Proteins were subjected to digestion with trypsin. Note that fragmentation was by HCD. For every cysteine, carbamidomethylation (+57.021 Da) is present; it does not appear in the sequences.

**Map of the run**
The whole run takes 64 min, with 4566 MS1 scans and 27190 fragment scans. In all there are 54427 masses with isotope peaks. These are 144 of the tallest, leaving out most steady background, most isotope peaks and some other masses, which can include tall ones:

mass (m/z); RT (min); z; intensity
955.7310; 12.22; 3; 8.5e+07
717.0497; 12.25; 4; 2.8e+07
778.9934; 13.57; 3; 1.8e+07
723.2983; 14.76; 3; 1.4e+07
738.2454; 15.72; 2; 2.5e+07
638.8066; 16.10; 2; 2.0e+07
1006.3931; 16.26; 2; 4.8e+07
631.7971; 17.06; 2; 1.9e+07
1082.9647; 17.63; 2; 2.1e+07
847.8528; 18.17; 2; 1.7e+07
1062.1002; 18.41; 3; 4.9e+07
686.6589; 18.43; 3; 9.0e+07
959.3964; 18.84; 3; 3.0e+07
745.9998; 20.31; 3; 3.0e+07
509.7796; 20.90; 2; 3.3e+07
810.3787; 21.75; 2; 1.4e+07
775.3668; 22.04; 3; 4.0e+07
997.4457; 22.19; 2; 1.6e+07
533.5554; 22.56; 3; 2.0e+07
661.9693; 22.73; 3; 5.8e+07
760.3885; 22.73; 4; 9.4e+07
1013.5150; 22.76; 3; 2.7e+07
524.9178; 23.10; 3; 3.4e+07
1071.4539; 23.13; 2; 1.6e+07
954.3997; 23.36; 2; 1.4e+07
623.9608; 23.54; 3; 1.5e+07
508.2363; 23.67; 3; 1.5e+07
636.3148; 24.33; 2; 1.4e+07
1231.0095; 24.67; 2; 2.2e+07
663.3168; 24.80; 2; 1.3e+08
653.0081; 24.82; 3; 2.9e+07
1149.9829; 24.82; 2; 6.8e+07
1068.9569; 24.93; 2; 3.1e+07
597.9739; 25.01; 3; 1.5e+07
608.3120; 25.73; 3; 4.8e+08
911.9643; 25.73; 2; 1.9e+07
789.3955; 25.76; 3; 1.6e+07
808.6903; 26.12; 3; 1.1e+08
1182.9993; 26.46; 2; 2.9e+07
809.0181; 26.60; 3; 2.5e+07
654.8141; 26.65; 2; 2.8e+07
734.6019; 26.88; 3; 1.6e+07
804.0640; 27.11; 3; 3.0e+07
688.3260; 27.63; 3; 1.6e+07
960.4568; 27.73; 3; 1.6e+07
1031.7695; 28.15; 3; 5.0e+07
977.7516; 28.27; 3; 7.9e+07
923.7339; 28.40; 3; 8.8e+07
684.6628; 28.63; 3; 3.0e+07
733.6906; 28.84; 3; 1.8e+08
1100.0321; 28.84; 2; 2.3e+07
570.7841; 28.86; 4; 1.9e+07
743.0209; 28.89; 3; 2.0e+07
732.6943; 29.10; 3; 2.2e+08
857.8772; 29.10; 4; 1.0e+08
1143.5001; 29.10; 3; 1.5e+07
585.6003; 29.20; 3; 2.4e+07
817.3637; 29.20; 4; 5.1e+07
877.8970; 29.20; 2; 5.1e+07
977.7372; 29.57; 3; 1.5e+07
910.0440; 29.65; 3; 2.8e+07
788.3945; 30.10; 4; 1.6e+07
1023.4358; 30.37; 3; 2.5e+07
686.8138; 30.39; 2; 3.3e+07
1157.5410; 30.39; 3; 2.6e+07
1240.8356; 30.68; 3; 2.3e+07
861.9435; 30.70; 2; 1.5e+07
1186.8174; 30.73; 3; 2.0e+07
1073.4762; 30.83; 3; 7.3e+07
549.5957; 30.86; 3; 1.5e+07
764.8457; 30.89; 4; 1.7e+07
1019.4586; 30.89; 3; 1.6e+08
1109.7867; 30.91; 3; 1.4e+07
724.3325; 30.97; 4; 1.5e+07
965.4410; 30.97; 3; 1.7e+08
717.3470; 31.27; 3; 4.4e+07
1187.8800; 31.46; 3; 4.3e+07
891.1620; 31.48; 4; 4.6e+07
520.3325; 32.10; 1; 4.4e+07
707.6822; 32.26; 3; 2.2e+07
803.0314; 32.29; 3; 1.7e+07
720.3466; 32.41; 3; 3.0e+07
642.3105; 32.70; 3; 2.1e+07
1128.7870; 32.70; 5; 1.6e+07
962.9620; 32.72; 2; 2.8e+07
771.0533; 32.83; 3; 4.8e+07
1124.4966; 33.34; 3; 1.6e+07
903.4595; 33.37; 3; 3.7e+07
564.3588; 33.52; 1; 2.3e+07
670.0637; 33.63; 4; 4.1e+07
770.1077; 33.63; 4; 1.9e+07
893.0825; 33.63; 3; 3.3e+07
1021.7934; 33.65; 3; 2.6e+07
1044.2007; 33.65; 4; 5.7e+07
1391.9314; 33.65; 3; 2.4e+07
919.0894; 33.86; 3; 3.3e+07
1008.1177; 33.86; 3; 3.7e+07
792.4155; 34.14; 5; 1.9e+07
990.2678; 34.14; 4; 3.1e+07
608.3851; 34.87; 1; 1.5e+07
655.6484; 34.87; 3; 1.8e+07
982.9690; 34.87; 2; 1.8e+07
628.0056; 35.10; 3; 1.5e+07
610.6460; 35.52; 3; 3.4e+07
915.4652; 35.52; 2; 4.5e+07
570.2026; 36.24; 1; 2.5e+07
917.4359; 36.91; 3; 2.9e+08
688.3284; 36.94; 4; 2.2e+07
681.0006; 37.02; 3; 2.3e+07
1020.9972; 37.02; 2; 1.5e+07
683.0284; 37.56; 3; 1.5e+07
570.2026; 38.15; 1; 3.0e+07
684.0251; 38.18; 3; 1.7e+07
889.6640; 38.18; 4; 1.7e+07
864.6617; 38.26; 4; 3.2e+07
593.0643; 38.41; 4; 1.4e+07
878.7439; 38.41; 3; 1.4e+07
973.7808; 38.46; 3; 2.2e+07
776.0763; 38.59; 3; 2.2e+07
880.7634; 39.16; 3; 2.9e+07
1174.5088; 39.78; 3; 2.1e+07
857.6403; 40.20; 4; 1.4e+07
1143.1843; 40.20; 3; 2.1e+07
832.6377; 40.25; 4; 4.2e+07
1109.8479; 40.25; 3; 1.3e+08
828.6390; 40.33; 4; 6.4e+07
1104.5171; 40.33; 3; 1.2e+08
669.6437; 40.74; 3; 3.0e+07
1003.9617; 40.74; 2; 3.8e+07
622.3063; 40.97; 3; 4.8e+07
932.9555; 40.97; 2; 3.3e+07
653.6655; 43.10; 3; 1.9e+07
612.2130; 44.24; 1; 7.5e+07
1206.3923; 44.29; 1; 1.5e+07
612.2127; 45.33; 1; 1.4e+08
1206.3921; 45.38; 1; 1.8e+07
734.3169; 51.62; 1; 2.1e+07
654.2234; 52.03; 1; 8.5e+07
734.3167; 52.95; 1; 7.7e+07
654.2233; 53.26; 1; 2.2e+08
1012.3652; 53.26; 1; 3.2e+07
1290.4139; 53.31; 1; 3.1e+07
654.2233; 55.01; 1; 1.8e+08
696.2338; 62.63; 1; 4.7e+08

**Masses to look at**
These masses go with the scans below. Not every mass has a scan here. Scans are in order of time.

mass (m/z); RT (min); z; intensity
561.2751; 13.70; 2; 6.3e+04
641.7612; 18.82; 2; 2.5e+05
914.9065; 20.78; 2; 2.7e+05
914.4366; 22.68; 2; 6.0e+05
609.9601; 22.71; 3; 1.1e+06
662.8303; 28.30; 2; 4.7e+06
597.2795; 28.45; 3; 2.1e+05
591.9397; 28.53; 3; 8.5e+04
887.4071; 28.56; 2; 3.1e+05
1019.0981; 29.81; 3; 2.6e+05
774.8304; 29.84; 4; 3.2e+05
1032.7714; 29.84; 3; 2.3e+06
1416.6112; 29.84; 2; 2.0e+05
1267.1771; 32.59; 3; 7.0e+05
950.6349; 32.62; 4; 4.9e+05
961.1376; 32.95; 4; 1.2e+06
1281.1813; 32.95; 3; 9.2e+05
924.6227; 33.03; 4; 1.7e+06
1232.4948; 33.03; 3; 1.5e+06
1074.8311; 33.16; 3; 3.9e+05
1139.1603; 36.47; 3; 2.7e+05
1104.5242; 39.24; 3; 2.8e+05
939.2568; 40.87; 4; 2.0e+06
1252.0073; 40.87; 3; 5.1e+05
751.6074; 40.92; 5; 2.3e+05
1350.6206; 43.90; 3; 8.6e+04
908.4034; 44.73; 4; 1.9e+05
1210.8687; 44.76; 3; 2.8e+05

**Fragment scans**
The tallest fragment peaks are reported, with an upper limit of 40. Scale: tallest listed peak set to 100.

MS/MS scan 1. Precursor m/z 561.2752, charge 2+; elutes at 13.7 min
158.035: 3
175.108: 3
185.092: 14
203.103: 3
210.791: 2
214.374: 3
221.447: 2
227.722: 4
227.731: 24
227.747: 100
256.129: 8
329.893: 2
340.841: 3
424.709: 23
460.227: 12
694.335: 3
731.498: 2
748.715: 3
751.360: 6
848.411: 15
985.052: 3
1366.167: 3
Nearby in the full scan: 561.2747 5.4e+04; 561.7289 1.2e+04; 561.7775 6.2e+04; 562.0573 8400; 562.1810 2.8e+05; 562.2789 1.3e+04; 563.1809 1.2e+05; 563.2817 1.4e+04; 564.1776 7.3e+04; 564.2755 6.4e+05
Proposed sequence: TTAPGGSASSGTK, 0.90
Peak assignments: {"694.335": "y8", "751.360": "y9", "848.411": "y10", "424.709": "y10(2+)", "460.227": "y11(2+)", "203.103": "b2", "185.092": "b2-H2O", "256.129": "b3-H2O", "175.108": "a2"}

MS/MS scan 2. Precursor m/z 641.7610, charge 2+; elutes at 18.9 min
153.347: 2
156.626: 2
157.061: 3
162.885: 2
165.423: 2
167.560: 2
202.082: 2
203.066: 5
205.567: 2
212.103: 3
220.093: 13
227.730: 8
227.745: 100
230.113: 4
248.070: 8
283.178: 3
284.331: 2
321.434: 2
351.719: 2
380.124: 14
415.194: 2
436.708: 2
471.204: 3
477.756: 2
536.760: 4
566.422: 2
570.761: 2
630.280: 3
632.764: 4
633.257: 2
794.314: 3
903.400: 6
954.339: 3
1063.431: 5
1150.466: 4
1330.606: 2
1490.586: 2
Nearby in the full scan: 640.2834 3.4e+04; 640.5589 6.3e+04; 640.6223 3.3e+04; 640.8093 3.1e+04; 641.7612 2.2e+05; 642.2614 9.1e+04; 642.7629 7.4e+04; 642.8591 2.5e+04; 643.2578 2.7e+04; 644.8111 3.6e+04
Proposed sequence: AGTVCSGNGVCSN, 0.99
Peak assignments: {"220.093": "y2", "380.124": "y3", "794.314": "y8", "954.339": "y9", "230.113": "b3", "903.400": "b10", "1063.431": "b11", "1150.466": "b12", "202.082": "y2-H2O", "203.066": "y2-NH3", "212.103": "b3-H2O", "471.204": "b5-H2O"}

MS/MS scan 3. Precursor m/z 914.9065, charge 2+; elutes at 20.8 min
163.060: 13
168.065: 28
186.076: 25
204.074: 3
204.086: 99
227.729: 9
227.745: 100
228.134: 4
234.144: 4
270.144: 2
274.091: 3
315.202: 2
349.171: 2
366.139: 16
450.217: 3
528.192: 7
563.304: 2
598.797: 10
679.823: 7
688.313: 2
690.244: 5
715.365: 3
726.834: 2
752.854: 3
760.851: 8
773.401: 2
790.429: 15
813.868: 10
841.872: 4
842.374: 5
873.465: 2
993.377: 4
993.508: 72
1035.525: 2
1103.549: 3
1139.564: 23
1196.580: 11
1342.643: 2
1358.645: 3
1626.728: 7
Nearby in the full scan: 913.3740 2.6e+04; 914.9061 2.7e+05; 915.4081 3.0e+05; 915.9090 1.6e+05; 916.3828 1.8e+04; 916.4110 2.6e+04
Proposed sequence: LN[Glycan:HexNAc2Hex3Fuc1]LTDSK, 0.90
Peak assignments: {"234.144": "y2", "349.171": "y3", "450.217": "y4", "563.304": "y5", "228.134": "b2", "168.065": "HexNAc-2H2O", "186.076": "HexNAc-H2O", "204.086": "HexNAc", "366.139": "HexHexNAc", "528.192": "Hex2HexNAc", "598.797": "Y2(2+)", "679.823": "Y3(2+)", "760.851": "Y4(2+)", "790.429": "Y0", "841.872": "Y5(2+)", "993.508": "Y1", "1139.564": "Y1+Fuc", "1196.580": "Y2", "1342.643": "Y2+Fuc", "1358.645": "Y3", "842.374": "Y5(2+) 13C"}

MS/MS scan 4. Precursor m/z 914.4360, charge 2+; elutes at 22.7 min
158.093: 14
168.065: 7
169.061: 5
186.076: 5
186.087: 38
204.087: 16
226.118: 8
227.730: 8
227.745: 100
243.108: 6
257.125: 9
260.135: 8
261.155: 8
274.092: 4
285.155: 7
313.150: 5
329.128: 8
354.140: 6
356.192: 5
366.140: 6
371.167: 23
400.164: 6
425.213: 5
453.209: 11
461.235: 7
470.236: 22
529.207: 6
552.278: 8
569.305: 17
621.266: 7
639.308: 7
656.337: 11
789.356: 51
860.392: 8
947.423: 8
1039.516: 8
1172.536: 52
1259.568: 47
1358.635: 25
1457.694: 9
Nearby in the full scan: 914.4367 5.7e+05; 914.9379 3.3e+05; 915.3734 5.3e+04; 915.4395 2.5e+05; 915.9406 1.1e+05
Proposed sequence: NAGQVVSPQSAPACAENK, 0.99
Peak assignments: {"261.155": "y2", "461.235": "y4", "621.266": "y5", "789.356": "y7", "860.392": "y8", "947.423": "y9", "1172.536": "y11", "1259.568": "y12", "1358.635": "y13", "1457.694": "y14", "186.087": "b2", "243.108": "b3", "371.167": "b4", "470.236": "b5", "569.305": "b6", "656.337": "b7", "1039.516": "b11", "169.061": "b2-NH3", "354.140": "b4-NH3", "453.209": "b5-NH3", "552.278": "b6-NH3", "639.308": "b7-NH3", "158.093": "a2", "226.118": "int(PQ)", "257.125": "int(AGQ)", "285.155": "int(GQV)", "313.150": "int(SPQ)", "329.128": "int(PAC)", "356.192": "int(AGQV)", "400.164": "int(APAC)", "529.207": "int(PACAE)"}

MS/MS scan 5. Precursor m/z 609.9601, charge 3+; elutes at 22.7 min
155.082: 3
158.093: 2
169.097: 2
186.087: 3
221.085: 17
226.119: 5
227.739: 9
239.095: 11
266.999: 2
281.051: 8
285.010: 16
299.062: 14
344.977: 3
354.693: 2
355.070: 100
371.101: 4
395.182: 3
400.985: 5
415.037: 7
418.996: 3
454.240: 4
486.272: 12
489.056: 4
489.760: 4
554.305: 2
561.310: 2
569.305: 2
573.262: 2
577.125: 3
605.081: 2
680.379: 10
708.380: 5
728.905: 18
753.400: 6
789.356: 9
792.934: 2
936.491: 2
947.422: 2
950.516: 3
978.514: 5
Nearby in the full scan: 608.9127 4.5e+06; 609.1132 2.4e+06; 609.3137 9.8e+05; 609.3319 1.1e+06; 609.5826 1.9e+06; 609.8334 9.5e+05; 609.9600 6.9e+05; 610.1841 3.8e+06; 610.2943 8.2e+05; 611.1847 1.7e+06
The same neutral mass as scan 4, in a different charge state and at about the same time. The peaks in common include scan 4's b2, b6, y7 and y9.
Proposed sequence: NAGQVVSPQSAPACAENK, 0.90
Peak assignments: {"789.356": "y7", "395.182": "y7(2+)", "947.422": "y9", "186.087": "b2", "569.305": "b6", "158.093": "a2"}

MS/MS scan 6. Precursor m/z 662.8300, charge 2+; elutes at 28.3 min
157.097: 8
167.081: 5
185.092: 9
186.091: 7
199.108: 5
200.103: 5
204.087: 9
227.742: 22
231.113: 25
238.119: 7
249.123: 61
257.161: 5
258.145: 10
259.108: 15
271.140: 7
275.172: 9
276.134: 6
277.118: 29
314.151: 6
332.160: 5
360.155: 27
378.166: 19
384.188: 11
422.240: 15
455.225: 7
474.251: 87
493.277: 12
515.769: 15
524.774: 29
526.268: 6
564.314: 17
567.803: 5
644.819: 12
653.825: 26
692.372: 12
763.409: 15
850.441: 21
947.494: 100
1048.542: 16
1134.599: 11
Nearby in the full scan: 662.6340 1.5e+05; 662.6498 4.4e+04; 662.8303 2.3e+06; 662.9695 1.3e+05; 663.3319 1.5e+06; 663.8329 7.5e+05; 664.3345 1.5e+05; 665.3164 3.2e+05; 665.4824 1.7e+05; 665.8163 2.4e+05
Proposed sequence: EFTPSAQAAFQK, 0.99
Peak assignments: {"275.172": "y2", "422.240": "y3", "493.277": "y4", "564.314": "y5", "692.372": "y6", "763.409": "y7", "850.441": "y8", "947.494": "y9", "474.251": "y9(2+)", "1048.542": "y10", "524.774": "y10(2+)", "277.118": "b2", "378.166": "b3", "257.161": "y2-H2O", "258.145": "y2-NH3", "515.769": "y10-H2O(2+)", "259.108": "b2-H2O", "360.155": "b3-H2O", "249.123": "a2", "653.825": "prec-H2O(2+)", "157.097": "int(PS-CO)", "167.081": "int(PS-H2O)", "185.092": "int(PS)", "199.108": "int(TP)", "200.103": "int(AQ)", "271.140": "int(AQA)", "276.134": "int(FQ)", "384.188": "int(PSAQ)", "455.225": "int(PSAQA)"}

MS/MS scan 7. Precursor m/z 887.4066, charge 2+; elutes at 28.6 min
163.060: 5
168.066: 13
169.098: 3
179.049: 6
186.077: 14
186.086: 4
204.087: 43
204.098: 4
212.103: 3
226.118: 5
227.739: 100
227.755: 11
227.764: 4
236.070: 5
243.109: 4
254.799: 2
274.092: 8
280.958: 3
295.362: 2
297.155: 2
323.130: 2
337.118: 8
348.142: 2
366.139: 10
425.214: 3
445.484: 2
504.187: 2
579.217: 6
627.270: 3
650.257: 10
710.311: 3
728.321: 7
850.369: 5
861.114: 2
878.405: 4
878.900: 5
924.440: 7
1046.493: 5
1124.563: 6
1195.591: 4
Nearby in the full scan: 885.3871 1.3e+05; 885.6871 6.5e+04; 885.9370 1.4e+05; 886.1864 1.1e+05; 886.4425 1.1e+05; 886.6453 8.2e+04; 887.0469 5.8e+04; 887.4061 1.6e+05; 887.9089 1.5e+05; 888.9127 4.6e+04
Proposed sequence: SPQAQDTPVSIAGGQTGC, 0.90
Peak assignments: {"179.049": "y1", "236.070": "y2", "337.118": "y3", "579.217": "y6", "650.257": "y7", "850.369": "y9", "1046.493": "y11", "627.270": "b6", "728.321": "b7", "924.440": "b9", "1124.563": "b11", "1195.591": "b12", "504.187": "y5-H2O", "710.311": "b7-H2O", "878.405": "prec-H2O(2+)", "878.900": "prec-NH3(2+)", "186.086": "int(AGG)", "243.109": "int(GGQ)", "297.155": "int(PQA)", "425.214": "int(PQAQ)"}

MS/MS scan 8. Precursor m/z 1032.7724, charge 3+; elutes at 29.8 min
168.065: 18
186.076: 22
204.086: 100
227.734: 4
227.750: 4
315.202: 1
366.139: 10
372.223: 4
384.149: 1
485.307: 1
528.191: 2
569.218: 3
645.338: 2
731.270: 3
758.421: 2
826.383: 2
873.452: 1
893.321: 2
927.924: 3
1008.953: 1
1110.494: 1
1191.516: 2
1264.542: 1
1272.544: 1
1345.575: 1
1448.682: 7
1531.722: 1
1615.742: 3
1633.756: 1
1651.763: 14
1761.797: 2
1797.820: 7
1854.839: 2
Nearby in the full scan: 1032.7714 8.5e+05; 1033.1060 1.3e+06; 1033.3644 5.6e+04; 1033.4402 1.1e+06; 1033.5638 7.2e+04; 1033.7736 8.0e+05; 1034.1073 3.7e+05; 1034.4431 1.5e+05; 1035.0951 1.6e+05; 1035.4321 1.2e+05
Proposed sequence: N[Glycan:HexNAc5Hex3Fuc1]STLCDLCIGPAK, 0.90
Peak assignments: {"315.202": "y3", "372.223": "y4", "485.307": "y5", "645.338": "y6", "758.421": "y7", "873.452": "y8", "168.065": "HexNAc-2H2O", "186.076": "HexNAc-H2O", "204.086": "HexNAc", "366.139": "HexHexNAc", "528.191": "Hex2HexNAc", "826.383": "Y1(2+)", "927.924": "Y2(2+)", "1008.953": "Y3(2+)", "1448.682": "Y0", "1651.763": "Y1", "1797.820": "Y1+Fuc", "1854.839": "Y2"}

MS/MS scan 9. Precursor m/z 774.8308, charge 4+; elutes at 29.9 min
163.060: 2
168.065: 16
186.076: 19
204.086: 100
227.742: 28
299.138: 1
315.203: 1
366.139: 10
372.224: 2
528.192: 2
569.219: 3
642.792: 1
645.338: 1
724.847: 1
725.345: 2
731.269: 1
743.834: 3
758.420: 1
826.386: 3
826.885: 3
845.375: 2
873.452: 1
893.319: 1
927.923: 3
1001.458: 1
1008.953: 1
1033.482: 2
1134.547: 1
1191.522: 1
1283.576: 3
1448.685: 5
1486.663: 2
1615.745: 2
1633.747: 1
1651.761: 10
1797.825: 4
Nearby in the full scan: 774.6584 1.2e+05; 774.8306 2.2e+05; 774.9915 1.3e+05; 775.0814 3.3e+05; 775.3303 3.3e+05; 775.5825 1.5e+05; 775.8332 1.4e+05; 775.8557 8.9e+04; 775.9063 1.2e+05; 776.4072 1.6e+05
Proposed sequence: N[Glycan:HexNAc5Hex3Fuc1]STLCDLCIGPAK, 0.90
Peak assignments: {"315.203": "y3", "372.224": "y4", "645.338": "y6", "758.420": "y7", "873.452": "y8", "1033.482": "y9", "168.065": "HexNAc-2H2O", "186.076": "HexNAc-H2O", "204.086": "HexNAc", "366.139": "HexHexNAc", "528.192": "Hex2HexNAc", "724.847": "Y0(2+)", "826.386": "Y1(2+)", "927.923": "Y2(2+)", "1008.953": "Y3(2+)", "1448.685": "Y0", "1651.761": "Y1", "1797.825": "Y1+Fuc", "725.345": "Y0(2+) 13C", "826.885": "Y1(2+) 13C"}

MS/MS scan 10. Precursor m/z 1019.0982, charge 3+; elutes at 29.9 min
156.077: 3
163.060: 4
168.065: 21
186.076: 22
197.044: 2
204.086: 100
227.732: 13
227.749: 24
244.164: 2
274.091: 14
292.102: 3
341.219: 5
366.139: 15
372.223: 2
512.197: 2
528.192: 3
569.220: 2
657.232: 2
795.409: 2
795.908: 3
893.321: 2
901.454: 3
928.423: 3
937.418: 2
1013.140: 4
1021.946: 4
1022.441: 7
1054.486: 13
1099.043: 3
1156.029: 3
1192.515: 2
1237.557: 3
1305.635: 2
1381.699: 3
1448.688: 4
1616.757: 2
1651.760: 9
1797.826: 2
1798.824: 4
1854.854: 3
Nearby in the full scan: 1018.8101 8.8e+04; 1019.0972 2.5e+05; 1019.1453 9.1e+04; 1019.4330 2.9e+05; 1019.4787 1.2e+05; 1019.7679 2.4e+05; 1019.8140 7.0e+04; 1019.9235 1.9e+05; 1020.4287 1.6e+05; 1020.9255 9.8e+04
Proposed sequence: unidentified

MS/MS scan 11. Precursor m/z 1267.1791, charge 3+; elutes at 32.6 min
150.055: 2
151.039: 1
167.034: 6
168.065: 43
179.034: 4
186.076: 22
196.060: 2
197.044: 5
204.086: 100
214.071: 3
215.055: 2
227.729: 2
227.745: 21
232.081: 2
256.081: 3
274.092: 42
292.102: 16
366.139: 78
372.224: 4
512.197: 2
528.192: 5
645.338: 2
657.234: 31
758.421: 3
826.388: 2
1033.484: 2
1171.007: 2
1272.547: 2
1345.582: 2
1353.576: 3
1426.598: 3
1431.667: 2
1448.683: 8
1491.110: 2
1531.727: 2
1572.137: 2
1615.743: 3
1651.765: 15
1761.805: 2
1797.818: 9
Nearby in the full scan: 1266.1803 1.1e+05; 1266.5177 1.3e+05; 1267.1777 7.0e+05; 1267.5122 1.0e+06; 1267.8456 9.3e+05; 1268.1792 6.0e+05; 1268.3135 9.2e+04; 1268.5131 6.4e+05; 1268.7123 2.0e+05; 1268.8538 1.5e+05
Proposed sequence: N[Glycan:HexNAc4Hex5Fuc1NeuAc2]STLCDLCIGPAK, 0.90
Peak assignments: {"372.224": "y4", "645.338": "y6", "758.421": "y7", "1033.484": "y9", "168.065": "HexNAc-2H2O", "186.076": "HexNAc-H2O", "204.086": "HexNAc", "274.092": "NeuAc-H2O", "292.102": "NeuAc", "366.139": "HexHexNAc", "512.197": "HexHexNAcFuc", "528.192": "Hex2HexNAc", "657.234": "HexHexNAcNeuAc", "826.388": "Y1(2+)", "1171.007": "Y5(2+)", "1448.683": "Y0", "1651.765": "Y1", "1797.818": "Y1+Fuc"}

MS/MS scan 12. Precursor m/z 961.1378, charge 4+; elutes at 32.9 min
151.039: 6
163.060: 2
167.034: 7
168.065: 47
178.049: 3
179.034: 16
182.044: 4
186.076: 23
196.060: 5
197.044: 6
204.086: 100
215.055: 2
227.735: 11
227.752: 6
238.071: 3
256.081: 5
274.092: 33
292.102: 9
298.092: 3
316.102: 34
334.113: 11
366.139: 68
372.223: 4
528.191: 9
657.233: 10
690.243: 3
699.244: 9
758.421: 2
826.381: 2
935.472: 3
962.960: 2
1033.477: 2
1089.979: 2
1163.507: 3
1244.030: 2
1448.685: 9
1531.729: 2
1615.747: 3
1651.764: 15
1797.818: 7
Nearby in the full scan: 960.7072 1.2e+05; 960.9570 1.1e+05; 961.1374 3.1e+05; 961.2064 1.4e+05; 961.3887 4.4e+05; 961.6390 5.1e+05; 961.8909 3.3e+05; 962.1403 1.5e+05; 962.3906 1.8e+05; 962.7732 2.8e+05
Proposed sequence: N[Glycan:HexNAc5Hex4Fuc1NeuAc2]STLCDLCIGPAK isolated at M+1, 0.90
Peak assignments: {"372.223": "y4", "758.421": "y7", "1033.477": "y9", "168.065": "HexNAc-2H2O", "186.076": "HexNAc-H2O", "204.086": "HexNAc", "274.092": "NeuAc-H2O", "292.102": "NeuAc", "366.139": "HexHexNAc", "528.191": "Hex2HexNAc", "657.233": "HexHexNAcNeuAc", "826.381": "Y1(2+)", "1089.979": "Y4(2+)", "1448.685": "Y0", "1651.764": "Y1", "1797.818": "Y1+Fuc"}

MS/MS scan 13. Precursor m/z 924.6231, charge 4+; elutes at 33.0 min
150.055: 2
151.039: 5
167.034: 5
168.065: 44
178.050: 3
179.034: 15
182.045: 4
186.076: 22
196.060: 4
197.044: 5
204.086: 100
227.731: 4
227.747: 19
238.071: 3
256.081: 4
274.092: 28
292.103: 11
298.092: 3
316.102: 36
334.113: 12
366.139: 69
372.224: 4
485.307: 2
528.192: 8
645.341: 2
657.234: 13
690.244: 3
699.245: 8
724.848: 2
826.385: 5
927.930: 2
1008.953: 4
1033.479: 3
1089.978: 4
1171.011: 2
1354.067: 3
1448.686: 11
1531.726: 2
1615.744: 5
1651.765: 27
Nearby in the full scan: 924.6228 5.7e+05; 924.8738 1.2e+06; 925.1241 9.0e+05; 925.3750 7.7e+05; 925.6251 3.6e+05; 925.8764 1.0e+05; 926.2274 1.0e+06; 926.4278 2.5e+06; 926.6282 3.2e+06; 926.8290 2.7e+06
Proposed sequence: N[Glycan:HexNAc5Hex4NeuAc2]STLCDLCIGPAK isolated at M+1, 0.90
Peak assignments: {"372.224": "y4", "485.307": "y5", "645.341": "y6", "1033.479": "y9", "168.065": "HexNAc-2H2O", "186.076": "HexNAc-H2O", "204.086": "HexNAc", "274.092": "NeuAc-H2O", "292.103": "NeuAc", "366.139": "HexHexNAc", "528.192": "Hex2HexNAc", "657.234": "HexHexNAcNeuAc", "724.848": "Y0(2+)", "826.385": "Y1(2+)", "927.930": "Y2(2+)", "1008.953": "Y3(2+)", "1089.978": "Y4(2+)", "1171.011": "Y5(2+)", "1448.686": "Y0", "1651.765": "Y1"}

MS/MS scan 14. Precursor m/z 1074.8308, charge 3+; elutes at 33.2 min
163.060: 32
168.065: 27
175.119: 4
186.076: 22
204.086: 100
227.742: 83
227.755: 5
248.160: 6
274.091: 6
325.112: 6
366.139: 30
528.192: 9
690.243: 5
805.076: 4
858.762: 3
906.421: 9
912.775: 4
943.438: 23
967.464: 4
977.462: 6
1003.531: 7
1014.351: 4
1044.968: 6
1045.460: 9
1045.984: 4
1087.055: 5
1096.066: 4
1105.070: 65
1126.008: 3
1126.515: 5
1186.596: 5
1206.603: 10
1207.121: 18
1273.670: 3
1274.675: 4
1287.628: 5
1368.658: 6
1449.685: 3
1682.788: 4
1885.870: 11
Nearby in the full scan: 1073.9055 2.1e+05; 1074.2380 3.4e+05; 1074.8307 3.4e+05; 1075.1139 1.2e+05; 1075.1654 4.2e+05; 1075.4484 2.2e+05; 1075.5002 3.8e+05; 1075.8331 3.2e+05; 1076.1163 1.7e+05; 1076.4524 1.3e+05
Proposed sequence: unassigned

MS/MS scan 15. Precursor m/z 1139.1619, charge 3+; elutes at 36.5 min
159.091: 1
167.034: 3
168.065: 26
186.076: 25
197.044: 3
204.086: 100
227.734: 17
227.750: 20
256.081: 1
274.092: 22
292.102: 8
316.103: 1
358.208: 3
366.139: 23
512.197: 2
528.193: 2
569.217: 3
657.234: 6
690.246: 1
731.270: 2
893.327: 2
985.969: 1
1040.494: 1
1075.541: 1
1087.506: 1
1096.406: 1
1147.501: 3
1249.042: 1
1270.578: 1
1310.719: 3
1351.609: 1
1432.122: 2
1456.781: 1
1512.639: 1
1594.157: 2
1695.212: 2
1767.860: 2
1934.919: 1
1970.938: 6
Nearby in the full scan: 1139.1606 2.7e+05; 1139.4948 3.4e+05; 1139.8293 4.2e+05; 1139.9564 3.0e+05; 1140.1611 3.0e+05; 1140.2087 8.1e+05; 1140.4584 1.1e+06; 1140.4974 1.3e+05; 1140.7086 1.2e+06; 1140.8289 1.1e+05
Proposed sequence: unassigned

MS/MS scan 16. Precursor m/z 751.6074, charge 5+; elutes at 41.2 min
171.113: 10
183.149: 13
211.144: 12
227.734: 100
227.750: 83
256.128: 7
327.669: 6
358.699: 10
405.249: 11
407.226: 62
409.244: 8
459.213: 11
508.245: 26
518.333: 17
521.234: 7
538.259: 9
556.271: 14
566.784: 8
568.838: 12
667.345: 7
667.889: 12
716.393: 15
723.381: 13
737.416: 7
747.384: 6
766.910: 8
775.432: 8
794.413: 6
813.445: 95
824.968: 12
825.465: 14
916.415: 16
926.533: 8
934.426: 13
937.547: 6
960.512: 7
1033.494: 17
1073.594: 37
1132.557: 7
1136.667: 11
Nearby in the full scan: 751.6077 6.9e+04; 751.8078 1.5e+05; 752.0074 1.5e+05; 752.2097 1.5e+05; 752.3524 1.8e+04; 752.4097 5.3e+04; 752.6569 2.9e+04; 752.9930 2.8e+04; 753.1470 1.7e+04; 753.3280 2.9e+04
Proposed sequence: ASPATQPPPLLPPSNPGPDATVVGSAPTPLLPPSATAAAK, 0.90
Peak assignments: {"716.393": "y8", "358.699": "y8(2+)", "813.445": "y9", "407.226": "y9(2+)", "926.533": "y10", "1136.667": "y12", "568.838": "y12(2+)", "667.889": "y14(2+)", "775.432": "y17(2+)", "824.968": "y18(2+)", "256.128": "b3", "556.271": "b6", "960.512": "b10", "1073.594": "b11", "766.910": "y17-NH3(2+)", "538.259": "b6-H2O", "183.149": "int(PL-CO)", "211.144": "int(PL)", "405.249": "int(PPPL)", "409.244": "int(PTPL)", "518.333": "int(PPPLL)", "825.465": "y18(2+) 13C"}

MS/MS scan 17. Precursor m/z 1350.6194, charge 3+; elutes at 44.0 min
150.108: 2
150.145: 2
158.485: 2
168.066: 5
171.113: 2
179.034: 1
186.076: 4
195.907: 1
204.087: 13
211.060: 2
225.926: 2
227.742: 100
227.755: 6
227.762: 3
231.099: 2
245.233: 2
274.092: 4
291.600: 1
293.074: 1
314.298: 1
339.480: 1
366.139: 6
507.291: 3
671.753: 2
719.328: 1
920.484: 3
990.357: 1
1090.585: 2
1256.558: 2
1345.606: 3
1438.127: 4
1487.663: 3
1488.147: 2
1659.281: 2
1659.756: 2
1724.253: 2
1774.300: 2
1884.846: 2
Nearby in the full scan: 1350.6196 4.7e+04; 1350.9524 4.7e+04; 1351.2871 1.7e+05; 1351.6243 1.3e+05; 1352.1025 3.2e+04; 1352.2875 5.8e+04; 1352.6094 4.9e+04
Proposed sequence: GILGYTEDQVVSCDFNSNSHSSTFDAGAGIALNDNFVK, 0.60
Peak assignments: {"507.291": "y4", "920.484": "y8", "1090.585": "y10", "1438.127": "y27(2+)", "1487.663": "y28(2+)", "171.113": "b2", "719.328": "y6-NH3"}

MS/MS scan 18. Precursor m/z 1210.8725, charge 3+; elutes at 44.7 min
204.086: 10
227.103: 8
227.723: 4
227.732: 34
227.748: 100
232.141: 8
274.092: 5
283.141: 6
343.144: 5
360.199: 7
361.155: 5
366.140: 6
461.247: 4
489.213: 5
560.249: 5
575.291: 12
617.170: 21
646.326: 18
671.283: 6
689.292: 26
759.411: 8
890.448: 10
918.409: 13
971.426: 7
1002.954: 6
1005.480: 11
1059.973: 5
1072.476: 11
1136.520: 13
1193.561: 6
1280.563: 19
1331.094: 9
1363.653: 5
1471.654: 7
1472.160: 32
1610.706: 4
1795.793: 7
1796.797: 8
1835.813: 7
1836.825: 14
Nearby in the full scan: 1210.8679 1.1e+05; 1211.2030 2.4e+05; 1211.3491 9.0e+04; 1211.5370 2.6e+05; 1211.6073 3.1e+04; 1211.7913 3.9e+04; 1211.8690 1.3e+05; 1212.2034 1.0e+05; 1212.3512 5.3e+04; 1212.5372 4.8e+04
Proposed sequence: CSLQAEPGQTPESQGGPAPEMDNLMDMLANTQGR, 0.99
Peak assignments: {"232.141": "y2", "360.199": "y3", "461.247": "y4", "575.291": "y5", "646.326": "y6", "759.411": "y7", "890.448": "y8", "1005.480": "y9", "1136.520": "y10", "1363.653": "y12", "1835.813": "y16", "918.409": "y16(2+)", "1471.654": "y28(2+)", "361.155": "b3", "489.213": "b4", "560.249": "b5", "689.292": "b6", "971.426": "b9", "1072.476": "b10", "1795.793": "b18", "343.144": "b3-H2O", "671.283": "b6-H2O", "1280.563": "b12-H2O", "227.103": "int(EP)", "283.141": "int(PGQ)", "1796.797": "b18 13C", "1836.825": "y16 13C"}

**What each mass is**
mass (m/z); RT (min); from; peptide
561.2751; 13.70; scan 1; TTAPGGSASSGTK
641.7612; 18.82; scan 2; AGTVCSGNGVCSN
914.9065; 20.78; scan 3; LN[Glycan:HexNAc2Hex3Fuc1]LTDSK
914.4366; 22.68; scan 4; NAGQVVSPQSAPACAENK
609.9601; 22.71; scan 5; NAGQVVSPQSAPACAENK
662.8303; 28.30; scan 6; EFTPSAQAAFQK
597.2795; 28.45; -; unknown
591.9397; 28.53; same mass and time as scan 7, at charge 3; SPQAQDTPVSIAGGQTGC
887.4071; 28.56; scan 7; SPQAQDTPVSIAGGQTGC
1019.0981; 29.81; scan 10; unknown
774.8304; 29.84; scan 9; N[Glycan:HexNAc5Hex3Fuc1]STLCDLCIGPAK
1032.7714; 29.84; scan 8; N[Glycan:HexNAc5Hex3Fuc1]STLCDLCIGPAK
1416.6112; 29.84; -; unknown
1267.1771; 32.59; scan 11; N[Glycan:HexNAc4Hex5Fuc1NeuAc2]STLCDLCIGPAK
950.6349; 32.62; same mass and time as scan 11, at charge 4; N[Glycan:HexNAc4Hex5Fuc1NeuAc2]STLCDLCIGPAK
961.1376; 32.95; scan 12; N[Glycan:HexNAc5Hex4Fuc1NeuAc2]STLCDLCIGPAK isolated at M+1
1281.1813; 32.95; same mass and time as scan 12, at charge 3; N[Glycan:HexNAc5Hex4Fuc1NeuAc2]STLCDLCIGPAK isolated at M+1
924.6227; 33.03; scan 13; N[Glycan:HexNAc5Hex4NeuAc2]STLCDLCIGPAK isolated at M+1
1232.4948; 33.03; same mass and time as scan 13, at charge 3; N[Glycan:HexNAc5Hex4NeuAc2]STLCDLCIGPAK isolated at M+1
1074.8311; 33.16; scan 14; unknown
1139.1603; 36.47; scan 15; unknown
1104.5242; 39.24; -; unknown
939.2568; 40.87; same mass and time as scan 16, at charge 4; ASPATQPPPLLPPSNPGPDATVVGSAPTPLLPPSATAAAK
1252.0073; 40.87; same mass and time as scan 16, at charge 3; ASPATQPPPLLPPSNPGPDATVVGSAPTPLLPPSATAAAK
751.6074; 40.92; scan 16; ASPATQPPPLLPPSNPGPDATVVGSAPTPLLPPSATAAAK
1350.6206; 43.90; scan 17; GILGYTEDQVVSCDFNSNSHSSTFDAGAGIALNDNFVK (uncertain)
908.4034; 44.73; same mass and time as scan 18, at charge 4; CSLQAEPGQTPESQGGPAPEMDNLMDMLANTQGR
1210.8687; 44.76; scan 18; CSLQAEPGQTPESQGGPAPEMDNLMDMLANTQGR